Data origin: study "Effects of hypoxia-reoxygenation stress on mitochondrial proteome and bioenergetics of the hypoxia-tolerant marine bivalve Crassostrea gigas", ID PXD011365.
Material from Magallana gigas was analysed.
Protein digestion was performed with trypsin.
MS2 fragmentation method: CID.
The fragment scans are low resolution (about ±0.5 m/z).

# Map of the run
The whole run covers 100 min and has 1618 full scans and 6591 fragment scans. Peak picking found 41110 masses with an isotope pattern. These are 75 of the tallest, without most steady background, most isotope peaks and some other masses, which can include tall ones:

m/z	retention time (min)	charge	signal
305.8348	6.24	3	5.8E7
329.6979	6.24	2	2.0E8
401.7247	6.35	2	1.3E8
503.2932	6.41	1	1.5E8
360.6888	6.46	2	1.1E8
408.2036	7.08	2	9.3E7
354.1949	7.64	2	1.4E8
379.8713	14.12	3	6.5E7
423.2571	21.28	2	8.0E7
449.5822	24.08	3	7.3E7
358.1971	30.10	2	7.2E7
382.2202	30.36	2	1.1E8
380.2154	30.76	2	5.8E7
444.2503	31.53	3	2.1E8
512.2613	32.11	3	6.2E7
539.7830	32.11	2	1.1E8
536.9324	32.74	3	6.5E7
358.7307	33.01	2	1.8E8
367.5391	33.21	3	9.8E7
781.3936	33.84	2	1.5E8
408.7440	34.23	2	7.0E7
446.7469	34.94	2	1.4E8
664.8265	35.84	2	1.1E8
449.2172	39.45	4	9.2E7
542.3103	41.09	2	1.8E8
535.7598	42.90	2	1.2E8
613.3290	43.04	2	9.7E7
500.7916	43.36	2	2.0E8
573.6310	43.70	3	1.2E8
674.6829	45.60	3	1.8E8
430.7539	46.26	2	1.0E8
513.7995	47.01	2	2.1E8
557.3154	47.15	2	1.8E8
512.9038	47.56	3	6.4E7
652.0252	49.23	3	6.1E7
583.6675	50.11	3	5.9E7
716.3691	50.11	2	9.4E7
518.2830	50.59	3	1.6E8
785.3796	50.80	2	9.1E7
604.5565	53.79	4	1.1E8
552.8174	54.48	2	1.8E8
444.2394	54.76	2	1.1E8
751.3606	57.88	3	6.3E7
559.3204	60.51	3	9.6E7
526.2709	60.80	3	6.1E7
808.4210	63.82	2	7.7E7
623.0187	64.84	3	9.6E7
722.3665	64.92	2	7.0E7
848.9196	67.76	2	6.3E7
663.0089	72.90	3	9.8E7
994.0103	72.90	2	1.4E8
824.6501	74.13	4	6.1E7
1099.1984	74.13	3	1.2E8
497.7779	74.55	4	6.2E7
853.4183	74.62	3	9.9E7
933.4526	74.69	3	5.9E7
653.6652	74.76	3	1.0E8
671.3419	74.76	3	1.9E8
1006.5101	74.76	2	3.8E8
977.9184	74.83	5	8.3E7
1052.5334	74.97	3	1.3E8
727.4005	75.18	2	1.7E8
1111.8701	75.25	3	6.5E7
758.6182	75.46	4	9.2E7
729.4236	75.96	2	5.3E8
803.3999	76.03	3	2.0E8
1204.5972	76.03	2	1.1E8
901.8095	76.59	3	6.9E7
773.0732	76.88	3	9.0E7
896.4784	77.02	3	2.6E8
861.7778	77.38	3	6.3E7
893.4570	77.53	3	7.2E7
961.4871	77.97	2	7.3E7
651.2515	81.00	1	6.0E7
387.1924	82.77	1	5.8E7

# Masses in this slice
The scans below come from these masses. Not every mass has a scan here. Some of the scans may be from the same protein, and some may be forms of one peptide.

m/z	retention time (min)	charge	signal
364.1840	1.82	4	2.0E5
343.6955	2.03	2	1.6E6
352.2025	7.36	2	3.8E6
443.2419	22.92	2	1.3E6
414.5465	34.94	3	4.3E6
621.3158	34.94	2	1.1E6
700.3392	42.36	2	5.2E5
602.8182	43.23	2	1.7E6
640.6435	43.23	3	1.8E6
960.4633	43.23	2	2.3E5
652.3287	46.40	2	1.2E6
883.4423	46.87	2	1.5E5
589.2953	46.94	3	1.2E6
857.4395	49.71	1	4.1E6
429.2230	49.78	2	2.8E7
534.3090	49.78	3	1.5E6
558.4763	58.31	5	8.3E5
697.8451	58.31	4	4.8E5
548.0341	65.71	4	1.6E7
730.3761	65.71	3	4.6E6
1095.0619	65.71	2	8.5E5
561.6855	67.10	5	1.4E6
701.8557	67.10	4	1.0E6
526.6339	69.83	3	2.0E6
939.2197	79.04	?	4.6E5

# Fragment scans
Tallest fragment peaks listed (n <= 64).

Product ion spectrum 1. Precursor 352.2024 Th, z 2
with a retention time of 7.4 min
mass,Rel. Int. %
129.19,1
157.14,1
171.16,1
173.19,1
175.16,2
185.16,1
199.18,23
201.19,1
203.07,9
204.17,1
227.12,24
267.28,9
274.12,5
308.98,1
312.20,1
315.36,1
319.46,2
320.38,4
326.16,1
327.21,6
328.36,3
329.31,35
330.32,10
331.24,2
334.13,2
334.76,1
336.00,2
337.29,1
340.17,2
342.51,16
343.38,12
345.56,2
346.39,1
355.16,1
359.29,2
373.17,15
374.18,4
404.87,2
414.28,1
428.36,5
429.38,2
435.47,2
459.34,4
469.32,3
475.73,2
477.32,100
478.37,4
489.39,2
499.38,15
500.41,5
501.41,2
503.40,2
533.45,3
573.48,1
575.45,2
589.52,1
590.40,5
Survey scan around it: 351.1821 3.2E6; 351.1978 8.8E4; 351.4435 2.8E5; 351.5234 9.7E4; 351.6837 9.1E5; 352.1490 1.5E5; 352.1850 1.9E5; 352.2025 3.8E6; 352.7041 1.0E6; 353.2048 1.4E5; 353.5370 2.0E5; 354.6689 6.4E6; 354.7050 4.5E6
Ions assigned: {"y5": 503.40}
Leading candidate: TVELGGK, very low; alternatively ITDVAGK, very low; alternatively LGTDIGK, very low
The evidence is split between these peptides.

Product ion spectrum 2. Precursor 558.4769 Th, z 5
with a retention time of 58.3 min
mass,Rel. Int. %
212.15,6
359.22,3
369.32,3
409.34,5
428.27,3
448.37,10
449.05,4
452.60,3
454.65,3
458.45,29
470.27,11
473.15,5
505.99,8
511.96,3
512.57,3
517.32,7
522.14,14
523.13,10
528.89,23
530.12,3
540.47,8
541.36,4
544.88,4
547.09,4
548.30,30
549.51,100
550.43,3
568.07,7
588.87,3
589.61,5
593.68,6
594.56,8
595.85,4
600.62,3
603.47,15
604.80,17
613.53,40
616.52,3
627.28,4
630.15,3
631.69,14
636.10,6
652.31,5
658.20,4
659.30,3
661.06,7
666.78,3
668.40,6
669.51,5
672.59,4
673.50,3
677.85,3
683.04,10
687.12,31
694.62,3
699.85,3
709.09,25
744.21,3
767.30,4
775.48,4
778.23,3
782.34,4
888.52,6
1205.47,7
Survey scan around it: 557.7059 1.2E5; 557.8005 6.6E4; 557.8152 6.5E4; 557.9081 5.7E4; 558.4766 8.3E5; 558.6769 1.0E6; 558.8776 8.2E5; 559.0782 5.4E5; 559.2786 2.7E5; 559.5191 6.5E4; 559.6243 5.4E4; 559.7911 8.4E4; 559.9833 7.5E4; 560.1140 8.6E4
Ions assigned: {"y8^2": 448.37, "y12^3": 458.45, "y14^3": 528.89, "y10^2": 549.51, "b10^2": 603.47, "y11^2": 613.53, "y12^2": 687.12, "b12^2": 709.09, "b6": 778.23, "b13^2": 782.34, "b7-H2O": 888.52}
Leading candidate: FTLDWDKEVAPNFQSDPESAVHKK, fairly high

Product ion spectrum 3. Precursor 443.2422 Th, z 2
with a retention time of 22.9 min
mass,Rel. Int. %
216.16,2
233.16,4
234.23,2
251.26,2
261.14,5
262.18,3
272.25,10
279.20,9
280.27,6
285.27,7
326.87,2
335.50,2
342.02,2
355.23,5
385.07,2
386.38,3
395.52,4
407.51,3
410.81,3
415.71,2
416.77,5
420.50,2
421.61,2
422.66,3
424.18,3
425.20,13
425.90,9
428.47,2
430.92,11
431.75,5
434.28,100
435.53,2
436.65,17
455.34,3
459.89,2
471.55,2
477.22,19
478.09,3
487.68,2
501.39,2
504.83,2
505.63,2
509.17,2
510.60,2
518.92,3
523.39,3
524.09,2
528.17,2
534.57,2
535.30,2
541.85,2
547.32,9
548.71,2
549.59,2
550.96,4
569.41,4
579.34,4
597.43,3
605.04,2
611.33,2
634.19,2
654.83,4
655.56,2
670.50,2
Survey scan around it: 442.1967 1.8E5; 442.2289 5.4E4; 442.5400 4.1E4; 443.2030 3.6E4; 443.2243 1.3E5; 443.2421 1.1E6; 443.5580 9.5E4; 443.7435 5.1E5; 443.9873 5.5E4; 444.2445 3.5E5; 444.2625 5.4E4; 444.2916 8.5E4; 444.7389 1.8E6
Ions assigned: nothing assigned
Leading candidate: no confident match

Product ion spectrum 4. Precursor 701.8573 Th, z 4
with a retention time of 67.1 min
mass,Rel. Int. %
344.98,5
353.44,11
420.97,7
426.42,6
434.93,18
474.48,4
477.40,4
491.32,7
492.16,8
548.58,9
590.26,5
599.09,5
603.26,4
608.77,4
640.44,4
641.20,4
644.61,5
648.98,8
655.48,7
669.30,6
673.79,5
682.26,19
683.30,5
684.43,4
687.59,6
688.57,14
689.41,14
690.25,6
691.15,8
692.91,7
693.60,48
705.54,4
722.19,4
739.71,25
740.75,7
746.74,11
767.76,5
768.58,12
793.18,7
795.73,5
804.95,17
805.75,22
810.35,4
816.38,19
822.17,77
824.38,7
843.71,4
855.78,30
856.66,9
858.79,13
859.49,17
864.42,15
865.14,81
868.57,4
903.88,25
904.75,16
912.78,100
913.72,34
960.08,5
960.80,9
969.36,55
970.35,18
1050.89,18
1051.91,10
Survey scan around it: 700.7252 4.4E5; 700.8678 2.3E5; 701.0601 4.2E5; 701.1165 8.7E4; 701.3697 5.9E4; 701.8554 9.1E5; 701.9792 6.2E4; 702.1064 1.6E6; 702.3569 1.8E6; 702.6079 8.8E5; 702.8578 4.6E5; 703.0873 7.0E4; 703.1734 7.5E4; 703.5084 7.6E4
Ions assigned: {"b6^2": 353.44, "b7^2": 434.93, "b9^2": 548.58, "y11^2": 682.26, "b6": 705.54, "y12^2": 739.71, "y18^3": 746.74, "y13^2": 804.95, "y20^3": 822.17, "y14^2": 855.78, "b7": 868.57, "y15^2": 912.78, "y16^2": 969.36, "y17^2": 1050.89}
Leading candidate: NVKPEHYLNTMDFLQAIRETQEK, high

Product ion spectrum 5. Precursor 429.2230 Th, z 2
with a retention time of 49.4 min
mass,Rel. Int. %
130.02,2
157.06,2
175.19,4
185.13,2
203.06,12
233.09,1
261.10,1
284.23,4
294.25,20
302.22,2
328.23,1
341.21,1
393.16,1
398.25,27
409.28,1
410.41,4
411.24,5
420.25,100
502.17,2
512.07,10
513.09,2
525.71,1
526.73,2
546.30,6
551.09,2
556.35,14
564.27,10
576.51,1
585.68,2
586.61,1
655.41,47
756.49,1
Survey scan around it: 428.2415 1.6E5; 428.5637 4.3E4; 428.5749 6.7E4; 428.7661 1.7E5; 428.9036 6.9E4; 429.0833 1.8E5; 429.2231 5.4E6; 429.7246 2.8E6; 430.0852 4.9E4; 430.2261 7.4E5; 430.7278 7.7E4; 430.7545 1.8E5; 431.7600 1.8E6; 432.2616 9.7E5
Ions assigned: {"y1-NH3": 130.02, "a2": 175.19, "b2": 203.06, "b3-H2O": 284.23, "y2": 294.25, "y3": 409.28, "prec-H2O^2": 420.25, "b5-H2O": 546.30, "y4": 556.35, "b5": 564.27, "y5": 655.41}
Leading candidate: TTVFDFK, high

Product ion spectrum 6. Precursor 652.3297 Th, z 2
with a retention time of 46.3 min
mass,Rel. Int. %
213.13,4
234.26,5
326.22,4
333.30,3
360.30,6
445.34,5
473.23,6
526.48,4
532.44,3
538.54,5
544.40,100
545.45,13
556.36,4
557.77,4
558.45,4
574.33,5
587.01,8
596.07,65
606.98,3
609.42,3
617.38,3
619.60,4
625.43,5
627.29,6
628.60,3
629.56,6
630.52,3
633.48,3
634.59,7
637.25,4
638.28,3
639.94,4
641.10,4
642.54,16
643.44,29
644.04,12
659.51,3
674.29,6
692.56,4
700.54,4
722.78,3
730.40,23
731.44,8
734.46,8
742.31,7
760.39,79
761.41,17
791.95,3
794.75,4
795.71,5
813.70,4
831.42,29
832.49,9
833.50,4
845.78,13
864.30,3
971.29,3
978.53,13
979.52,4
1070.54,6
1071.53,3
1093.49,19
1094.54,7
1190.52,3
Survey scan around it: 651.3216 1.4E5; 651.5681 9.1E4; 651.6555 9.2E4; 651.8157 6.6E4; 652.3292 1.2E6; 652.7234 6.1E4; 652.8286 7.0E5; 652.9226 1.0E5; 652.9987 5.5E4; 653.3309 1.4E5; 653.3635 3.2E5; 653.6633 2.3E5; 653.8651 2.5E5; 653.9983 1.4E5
Ions assigned: {"y2": 234.26, "b3": 326.22, "y3": 333.30, "a4": 445.34, "b4": 473.23, "y5": 544.40, "y5+i": 545.45, "b5-H2O": 556.36, "b5": 574.33, "y11^2": 596.07, "a6": 617.38, "b6-H2O": 627.29, "prec-H2O^2": 643.44, "y7": 730.40, "y7+i": 731.44, "b7-H2O": 742.31, "b7": 760.39, "b7+i": 761.41, "y8": 831.42, "y8+i": 832.49, "y9": 978.53, "y9+i": 979.52, "b10": 1070.54, "b10+i": 1071.53, "y10": 1093.49, "y10+i": 1094.54, "y11": 1190.52}
Leading candidate: LPDFTADPNVSK, high

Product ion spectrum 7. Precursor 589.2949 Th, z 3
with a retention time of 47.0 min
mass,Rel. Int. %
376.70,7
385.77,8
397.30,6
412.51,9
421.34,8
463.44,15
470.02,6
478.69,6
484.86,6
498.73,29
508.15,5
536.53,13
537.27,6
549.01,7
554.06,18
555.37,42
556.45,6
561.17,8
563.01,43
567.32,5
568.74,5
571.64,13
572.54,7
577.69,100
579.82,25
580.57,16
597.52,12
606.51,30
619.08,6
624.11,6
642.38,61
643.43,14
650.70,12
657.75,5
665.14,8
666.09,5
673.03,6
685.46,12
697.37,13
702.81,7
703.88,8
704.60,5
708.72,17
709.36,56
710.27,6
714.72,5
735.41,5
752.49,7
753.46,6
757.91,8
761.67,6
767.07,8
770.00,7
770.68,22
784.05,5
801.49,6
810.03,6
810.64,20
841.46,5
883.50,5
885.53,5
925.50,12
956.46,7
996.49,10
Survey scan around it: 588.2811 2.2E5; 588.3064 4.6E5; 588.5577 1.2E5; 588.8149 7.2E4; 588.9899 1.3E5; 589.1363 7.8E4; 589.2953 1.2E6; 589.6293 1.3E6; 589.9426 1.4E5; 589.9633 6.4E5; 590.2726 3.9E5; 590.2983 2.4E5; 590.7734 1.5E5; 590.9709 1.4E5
Ions assigned: {"y3": 397.30, "y8-H2O^2": 412.51, "y8^2": 421.34, "b8^2": 463.44, "b9^2": 498.73, "b10-H2O^2": 554.06, "y5": 555.37, "y5+i": 556.45, "b10^2": 563.01, "b11-H2O^2": 597.52, "b11^2": 606.51, "y6": 642.38, "y6+i": 643.43, "b13^2": 685.46, "b6": 697.37, "b14^2": 767.07, "y14^2 or y7": 770.68, "b15^2 or b7": 810.64, "y8": 841.46, "b8": 925.50, "y9": 956.46, "b9": 996.49}
Leading candidate: LIHDAFLDAQSGTYSK, high

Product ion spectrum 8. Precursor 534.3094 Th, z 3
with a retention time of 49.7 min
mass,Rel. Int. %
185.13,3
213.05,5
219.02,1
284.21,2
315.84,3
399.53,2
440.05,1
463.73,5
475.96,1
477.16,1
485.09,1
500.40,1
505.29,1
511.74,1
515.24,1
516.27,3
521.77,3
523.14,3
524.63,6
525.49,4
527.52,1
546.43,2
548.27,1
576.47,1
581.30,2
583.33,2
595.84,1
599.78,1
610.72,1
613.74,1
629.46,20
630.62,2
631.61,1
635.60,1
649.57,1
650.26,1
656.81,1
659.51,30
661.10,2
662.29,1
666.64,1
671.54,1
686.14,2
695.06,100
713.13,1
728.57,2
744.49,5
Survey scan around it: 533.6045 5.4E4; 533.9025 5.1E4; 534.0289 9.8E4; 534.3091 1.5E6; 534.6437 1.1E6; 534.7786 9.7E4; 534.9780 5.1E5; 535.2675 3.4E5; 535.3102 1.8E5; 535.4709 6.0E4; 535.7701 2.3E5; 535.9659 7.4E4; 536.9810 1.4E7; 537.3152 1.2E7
Ions assigned: {"a2": 185.13, "b2": 213.05, "b3": 284.21, "y13^3": 463.73, "y12^2": 659.51, "y13^2": 695.06, "y14^2": 744.49}
Leading candidate: IVAPELHIGPSQIAR, high

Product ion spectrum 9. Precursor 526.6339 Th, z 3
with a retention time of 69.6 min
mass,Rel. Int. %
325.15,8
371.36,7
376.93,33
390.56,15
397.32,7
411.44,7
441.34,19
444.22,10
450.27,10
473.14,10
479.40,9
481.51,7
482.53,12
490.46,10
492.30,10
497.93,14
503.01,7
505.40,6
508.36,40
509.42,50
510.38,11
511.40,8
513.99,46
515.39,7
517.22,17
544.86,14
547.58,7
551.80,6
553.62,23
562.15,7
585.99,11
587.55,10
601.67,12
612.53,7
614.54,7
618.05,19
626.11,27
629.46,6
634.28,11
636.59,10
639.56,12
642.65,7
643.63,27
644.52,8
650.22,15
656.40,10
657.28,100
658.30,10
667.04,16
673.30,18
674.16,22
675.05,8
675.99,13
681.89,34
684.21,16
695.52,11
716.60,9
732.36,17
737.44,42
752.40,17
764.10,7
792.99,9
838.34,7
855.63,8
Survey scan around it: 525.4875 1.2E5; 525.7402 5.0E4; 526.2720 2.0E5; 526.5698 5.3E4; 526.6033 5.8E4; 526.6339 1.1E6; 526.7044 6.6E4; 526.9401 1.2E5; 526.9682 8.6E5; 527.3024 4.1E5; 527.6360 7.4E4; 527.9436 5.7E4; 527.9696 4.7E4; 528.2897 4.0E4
Ions assigned: {"b4": 444.22, "y4": 490.46, "b11^2": 544.86}
Leading candidate: TLKTTNGLTGTNTKK, low

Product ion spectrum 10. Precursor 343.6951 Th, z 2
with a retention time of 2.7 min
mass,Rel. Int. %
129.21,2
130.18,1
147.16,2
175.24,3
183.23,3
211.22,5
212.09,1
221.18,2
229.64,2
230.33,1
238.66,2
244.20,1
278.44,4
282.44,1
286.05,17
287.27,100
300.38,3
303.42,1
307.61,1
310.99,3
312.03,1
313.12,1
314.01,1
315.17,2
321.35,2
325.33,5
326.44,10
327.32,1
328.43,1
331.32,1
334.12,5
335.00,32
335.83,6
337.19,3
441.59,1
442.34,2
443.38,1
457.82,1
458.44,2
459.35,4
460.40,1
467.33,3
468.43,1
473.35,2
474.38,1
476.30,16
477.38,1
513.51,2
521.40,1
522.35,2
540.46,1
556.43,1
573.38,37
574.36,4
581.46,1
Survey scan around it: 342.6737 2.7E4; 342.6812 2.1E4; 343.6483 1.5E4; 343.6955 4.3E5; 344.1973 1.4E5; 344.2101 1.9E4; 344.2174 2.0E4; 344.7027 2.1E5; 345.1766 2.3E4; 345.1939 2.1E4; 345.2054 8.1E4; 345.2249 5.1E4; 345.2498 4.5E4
Ions assigned: nothing assigned
Leading candidate: no reliable match

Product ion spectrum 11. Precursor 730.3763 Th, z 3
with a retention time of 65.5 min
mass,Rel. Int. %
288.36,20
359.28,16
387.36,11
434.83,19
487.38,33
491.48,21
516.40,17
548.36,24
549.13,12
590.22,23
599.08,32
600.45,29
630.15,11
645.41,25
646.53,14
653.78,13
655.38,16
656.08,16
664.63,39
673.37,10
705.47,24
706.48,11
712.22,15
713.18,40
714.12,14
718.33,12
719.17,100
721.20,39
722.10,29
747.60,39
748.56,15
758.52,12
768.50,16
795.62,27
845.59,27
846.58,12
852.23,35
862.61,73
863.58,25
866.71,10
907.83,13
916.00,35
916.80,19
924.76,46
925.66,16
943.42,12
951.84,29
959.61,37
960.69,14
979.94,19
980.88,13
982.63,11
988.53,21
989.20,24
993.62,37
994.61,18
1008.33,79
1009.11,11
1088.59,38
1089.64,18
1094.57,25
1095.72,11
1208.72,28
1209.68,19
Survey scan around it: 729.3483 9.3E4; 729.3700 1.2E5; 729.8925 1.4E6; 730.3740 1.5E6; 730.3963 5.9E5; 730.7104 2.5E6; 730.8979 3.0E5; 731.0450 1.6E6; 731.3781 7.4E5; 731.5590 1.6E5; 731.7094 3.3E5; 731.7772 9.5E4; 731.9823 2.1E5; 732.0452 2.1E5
Ions assigned: {"y2": 288.36, "y3": 359.28, "b7^2": 434.83, "y4": 487.38, "b8^2": 491.48, "b10^2": 599.08, "y5": 600.45, "b11-H2O^2": 655.38, "b11^2": 664.63, "b6": 705.47, "b6+i": 706.48, "b12-H2O^2": 713.18, "y6": 747.60, "y6+i": 748.56, "b13^2": 795.62, "y7-NH3": 845.59, "y7-NH3+i": 846.58, "b14^2": 852.23, "y7": 862.61, "y7+i": 863.58, "b15^2": 916.00, "y15^2": 924.76, "b16^2": 951.84, "y16^2": 988.53, "y8": 993.62, "y8+i": 994.61, "b17^2": 1008.33, "y9": 1094.57, "y10": 1208.72, "y10+i": 1209.68}
Leading candidate: NVKPEHYLNTMDFLQAIR, high

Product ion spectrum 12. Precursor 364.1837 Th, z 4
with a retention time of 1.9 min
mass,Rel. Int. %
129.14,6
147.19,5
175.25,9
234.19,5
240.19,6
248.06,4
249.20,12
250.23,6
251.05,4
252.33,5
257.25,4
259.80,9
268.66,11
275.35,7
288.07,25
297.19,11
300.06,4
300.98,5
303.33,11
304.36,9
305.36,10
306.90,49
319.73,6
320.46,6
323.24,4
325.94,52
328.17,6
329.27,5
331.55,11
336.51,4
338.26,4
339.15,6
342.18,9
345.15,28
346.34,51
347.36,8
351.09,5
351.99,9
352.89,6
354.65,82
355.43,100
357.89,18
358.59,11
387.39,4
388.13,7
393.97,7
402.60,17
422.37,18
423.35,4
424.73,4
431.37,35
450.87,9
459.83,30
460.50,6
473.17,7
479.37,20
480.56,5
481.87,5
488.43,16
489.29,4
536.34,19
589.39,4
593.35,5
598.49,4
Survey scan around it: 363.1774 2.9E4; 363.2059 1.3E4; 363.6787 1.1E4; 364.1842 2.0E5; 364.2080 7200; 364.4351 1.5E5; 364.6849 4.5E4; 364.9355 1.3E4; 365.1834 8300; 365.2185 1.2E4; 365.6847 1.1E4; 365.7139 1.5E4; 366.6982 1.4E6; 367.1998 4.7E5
Ions assigned: {"y1": 147.19, "y4^2 or b7-H2O^2": 259.80, "y2": 275.35, "y9^3 or b8-H2O^2": 288.07, "b8^2": 297.19, "y10^3": 306.90, "b9^2": 325.94, "y12^3 or b10-H2O^2": 345.15, "b10^2": 354.65, "b5": 422.37, "b5+i": 423.35, "y9^2": 431.37, "y10^2": 459.83, "b6": 479.37, "b6+i": 480.56, "y11^2": 488.43, "b7": 536.34, "b8": 593.35}
Leading candidate: IHGGGGGGGGGGDKDKK, high

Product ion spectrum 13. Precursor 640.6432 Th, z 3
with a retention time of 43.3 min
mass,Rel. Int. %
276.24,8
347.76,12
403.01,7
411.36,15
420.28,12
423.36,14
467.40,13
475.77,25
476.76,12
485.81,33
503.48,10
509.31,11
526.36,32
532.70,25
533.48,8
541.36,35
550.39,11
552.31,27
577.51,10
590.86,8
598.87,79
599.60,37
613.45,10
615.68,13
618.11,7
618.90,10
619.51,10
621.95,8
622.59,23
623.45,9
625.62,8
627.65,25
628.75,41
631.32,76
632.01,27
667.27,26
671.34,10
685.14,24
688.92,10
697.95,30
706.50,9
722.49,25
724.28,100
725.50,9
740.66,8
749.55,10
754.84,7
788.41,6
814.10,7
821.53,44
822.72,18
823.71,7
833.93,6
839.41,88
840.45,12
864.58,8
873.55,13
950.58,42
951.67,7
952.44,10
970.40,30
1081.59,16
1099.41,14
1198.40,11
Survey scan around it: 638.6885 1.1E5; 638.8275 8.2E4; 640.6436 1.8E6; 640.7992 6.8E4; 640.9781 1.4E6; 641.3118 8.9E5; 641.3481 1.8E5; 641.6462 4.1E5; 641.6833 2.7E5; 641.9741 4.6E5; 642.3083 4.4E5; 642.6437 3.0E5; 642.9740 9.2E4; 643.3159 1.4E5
Ions assigned: {"y2": 276.24, "b8^2": 411.36, "y7^2": 420.28, "y3": 423.36, "b9^2": 475.77, "y8^2": 485.81, "b5-NH3": 509.31, "b5": 526.36, "b10^2": 541.36, "y9^2": 550.39, "y4": 552.31, "b11^2": 598.87, "y10^2": 599.60, "b12^2": 627.65, "y5": 667.27, "b13^2": 685.14, "y12-H2O^2": 688.92, "y12^2": 697.95, "b7": 722.49, "y6": 724.28, "b14^2": 749.55, "y13^2": 754.84, "b15-H2O^2": 814.10, "b8": 821.53, "b8+i": 822.72, "y7": 839.41, "y7+i": 840.45, "b16-H2O^2": 864.58, "b16^2": 873.55, "b9": 950.58, "b9+i": 951.67, "y8": 970.40, "b10": 1081.59, "y9": 1099.41, "y10": 1198.40}
Leading candidate: IKVANPVVEMDGDEM[Oxidation]TR, high

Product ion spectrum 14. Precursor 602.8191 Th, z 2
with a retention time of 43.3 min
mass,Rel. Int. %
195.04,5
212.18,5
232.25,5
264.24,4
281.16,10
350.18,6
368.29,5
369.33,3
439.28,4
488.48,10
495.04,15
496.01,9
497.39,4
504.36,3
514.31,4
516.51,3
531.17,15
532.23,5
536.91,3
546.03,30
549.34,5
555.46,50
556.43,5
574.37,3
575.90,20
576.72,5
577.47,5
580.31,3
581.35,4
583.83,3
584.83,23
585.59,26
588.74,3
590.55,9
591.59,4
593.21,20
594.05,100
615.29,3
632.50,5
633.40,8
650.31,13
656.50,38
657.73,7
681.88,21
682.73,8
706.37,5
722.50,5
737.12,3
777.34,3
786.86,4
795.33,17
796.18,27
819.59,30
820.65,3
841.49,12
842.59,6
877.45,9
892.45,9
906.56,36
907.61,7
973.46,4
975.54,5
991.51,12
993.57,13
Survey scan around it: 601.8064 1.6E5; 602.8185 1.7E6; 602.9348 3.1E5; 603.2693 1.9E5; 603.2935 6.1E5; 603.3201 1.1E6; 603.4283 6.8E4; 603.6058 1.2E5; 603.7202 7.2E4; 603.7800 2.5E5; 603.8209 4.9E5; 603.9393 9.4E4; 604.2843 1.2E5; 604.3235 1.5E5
Ions assigned: {"b2": 212.18, "y2": 232.25, "b3-H2O": 281.16, "b4-H2O": 368.29, "y9-H2O^2": 488.48, "y9^2": 497.39, "y10^2": 546.03, "b5": 549.34, "y5": 555.46, "y5+i": 556.43, "prec-H2O^2": 594.05, "b6-NH3": 633.40, "b6": 650.31, "y6": 656.50, "y7": 819.59, "y7+i": 820.65, "y8": 906.56, "y8+i": 907.61, "b9": 973.46, "y9-H2O": 975.54, "y9": 993.57}
Leading candidate: NPSSYTPLLGR, high

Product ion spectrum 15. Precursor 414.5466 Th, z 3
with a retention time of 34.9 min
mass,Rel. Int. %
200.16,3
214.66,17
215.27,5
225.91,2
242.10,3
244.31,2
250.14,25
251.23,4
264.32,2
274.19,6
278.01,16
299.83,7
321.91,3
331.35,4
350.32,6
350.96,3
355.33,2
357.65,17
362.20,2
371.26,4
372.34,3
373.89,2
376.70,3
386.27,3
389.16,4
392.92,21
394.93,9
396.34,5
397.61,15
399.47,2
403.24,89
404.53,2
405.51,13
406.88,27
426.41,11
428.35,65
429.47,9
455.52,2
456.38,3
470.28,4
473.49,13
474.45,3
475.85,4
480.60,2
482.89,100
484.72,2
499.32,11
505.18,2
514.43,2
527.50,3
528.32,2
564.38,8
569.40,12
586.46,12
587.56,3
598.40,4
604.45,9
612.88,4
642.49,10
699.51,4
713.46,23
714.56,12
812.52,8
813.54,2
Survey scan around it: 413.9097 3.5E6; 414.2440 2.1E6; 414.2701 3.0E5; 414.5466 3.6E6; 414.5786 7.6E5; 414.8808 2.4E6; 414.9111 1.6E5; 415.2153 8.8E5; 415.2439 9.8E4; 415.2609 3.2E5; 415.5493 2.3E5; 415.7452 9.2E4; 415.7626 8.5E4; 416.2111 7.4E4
Ions assigned: {"a2": 250.14, "y2": 274.19, "b2": 278.01, "y6^2": 357.65, "y3": 403.24, "y7^2": 426.41, "y8^2": 482.89, "b8^2": 484.72, "y9^2": 564.38}
Leading candidate: NYLHPDVEVR, fairly high

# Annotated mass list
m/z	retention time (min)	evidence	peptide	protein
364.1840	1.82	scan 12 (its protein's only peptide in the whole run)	IHGGGGGGGGGGDKDKK	Heterogeneous nuclear ribonucleoprotein 27C (K1RJG6) (rests on one peptide)
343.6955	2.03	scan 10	not assigned	-
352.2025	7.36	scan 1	TVELGGK (only a guess)	-
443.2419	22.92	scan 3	not assigned	-
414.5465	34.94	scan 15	NYLHPDVEVR	Glycerol-3-phosphate dehydrogenase (A0A8W8L148)
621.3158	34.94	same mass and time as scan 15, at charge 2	NYLHPDVEVR	Glycerol-3-phosphate dehydrogenase (A0A8W8L148)
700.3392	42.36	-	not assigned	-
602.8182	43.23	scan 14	NPSSYTPLLGR	Pyridine nucleotide-disulfide oxidoreductase domain-containing protein 2 (A0A8W8IF88)
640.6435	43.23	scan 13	IKVANPVVEMDGDEM[Oxidation]TR	Isocitrate dehydrogenase [NADP] (A0A8W8N8J8)
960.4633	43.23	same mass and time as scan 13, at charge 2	IKVANPVVEMDGDEM[Oxidation]TR	Isocitrate dehydrogenase [NADP] (A0A8W8N8J8)
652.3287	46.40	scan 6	LPDFTADPNVSK	Pyridine nucleotide-disulfide oxidoreductase domain-containing protein 2 (A0A8W8IF88)
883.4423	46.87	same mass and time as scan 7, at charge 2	LIHDAFLDAQSGTYSK	Pyridine nucleotide-disulfide oxidoreductase domain-containing protein 2 (A0A8W8IF88)
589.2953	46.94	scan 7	LIHDAFLDAQSGTYSK	Pyridine nucleotide-disulfide oxidoreductase domain-containing protein 2 (A0A8W8IF88)
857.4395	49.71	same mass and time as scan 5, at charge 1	TTVFDFK	Isocitrate dehydrogenase [NADP] (A0A8W8N8J8)
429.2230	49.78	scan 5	TTVFDFK	Isocitrate dehydrogenase [NADP] (A0A8W8N8J8)
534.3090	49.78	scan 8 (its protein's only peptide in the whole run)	IVAPELHIGPSQIAR	Uncharacterized protein (K1QK15) (rests on one peptide)
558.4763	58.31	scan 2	FTLDWDKEVAPNFQSDPESAVHKK	procollagen-proline 4-dioxygenase (A0A8W8IJV7)
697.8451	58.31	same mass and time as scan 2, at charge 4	FTLDWDKEVAPNFQSDPESAVHKK	procollagen-proline 4-dioxygenase (A0A8W8IJV7)
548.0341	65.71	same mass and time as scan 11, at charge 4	NVKPEHYLNTMDFLQAIR	Isocitrate dehydrogenase [NADP] (A0A8W8N8J8)
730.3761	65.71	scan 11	NVKPEHYLNTMDFLQAIR	Isocitrate dehydrogenase [NADP] (A0A8W8N8J8)
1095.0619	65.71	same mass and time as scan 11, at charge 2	NVKPEHYLNTMDFLQAIR	Isocitrate dehydrogenase [NADP] (A0A8W8N8J8)
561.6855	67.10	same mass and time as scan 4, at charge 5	NVKPEHYLNTMDFLQAIRETQEK	Isocitrate dehydrogenase [NADP] (A0A8W8N8J8)
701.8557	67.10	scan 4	NVKPEHYLNTMDFLQAIRETQEK	Isocitrate dehydrogenase [NADP] (A0A8W8N8J8)
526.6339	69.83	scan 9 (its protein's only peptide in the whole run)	TLKTTNGLTGTNTKK (only a guess)	Chitin-binding type-2 domain-containing protein (A0A8W8MW23), if the peptide is right (rests on one peptide)
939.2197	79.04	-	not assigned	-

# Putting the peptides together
- Scans 4, 5, 11 and 13: 4 peptides of Isocitrate dehydrogenase [NADP] (A0A8W8N8J8, Magallana gigas). These scans cover residues 41-57, 203-209 and 421-443 of its 444 residues.
- Scans 6, 7 and 14: 3 peptides of Pyridine nucleotide-disulfide oxidoreductase domain-containing protein 2 (A0A8W8IF88, Magallana gigas). These scans cover residues 123-133, 388-399 and 419-434 of its 584 residues.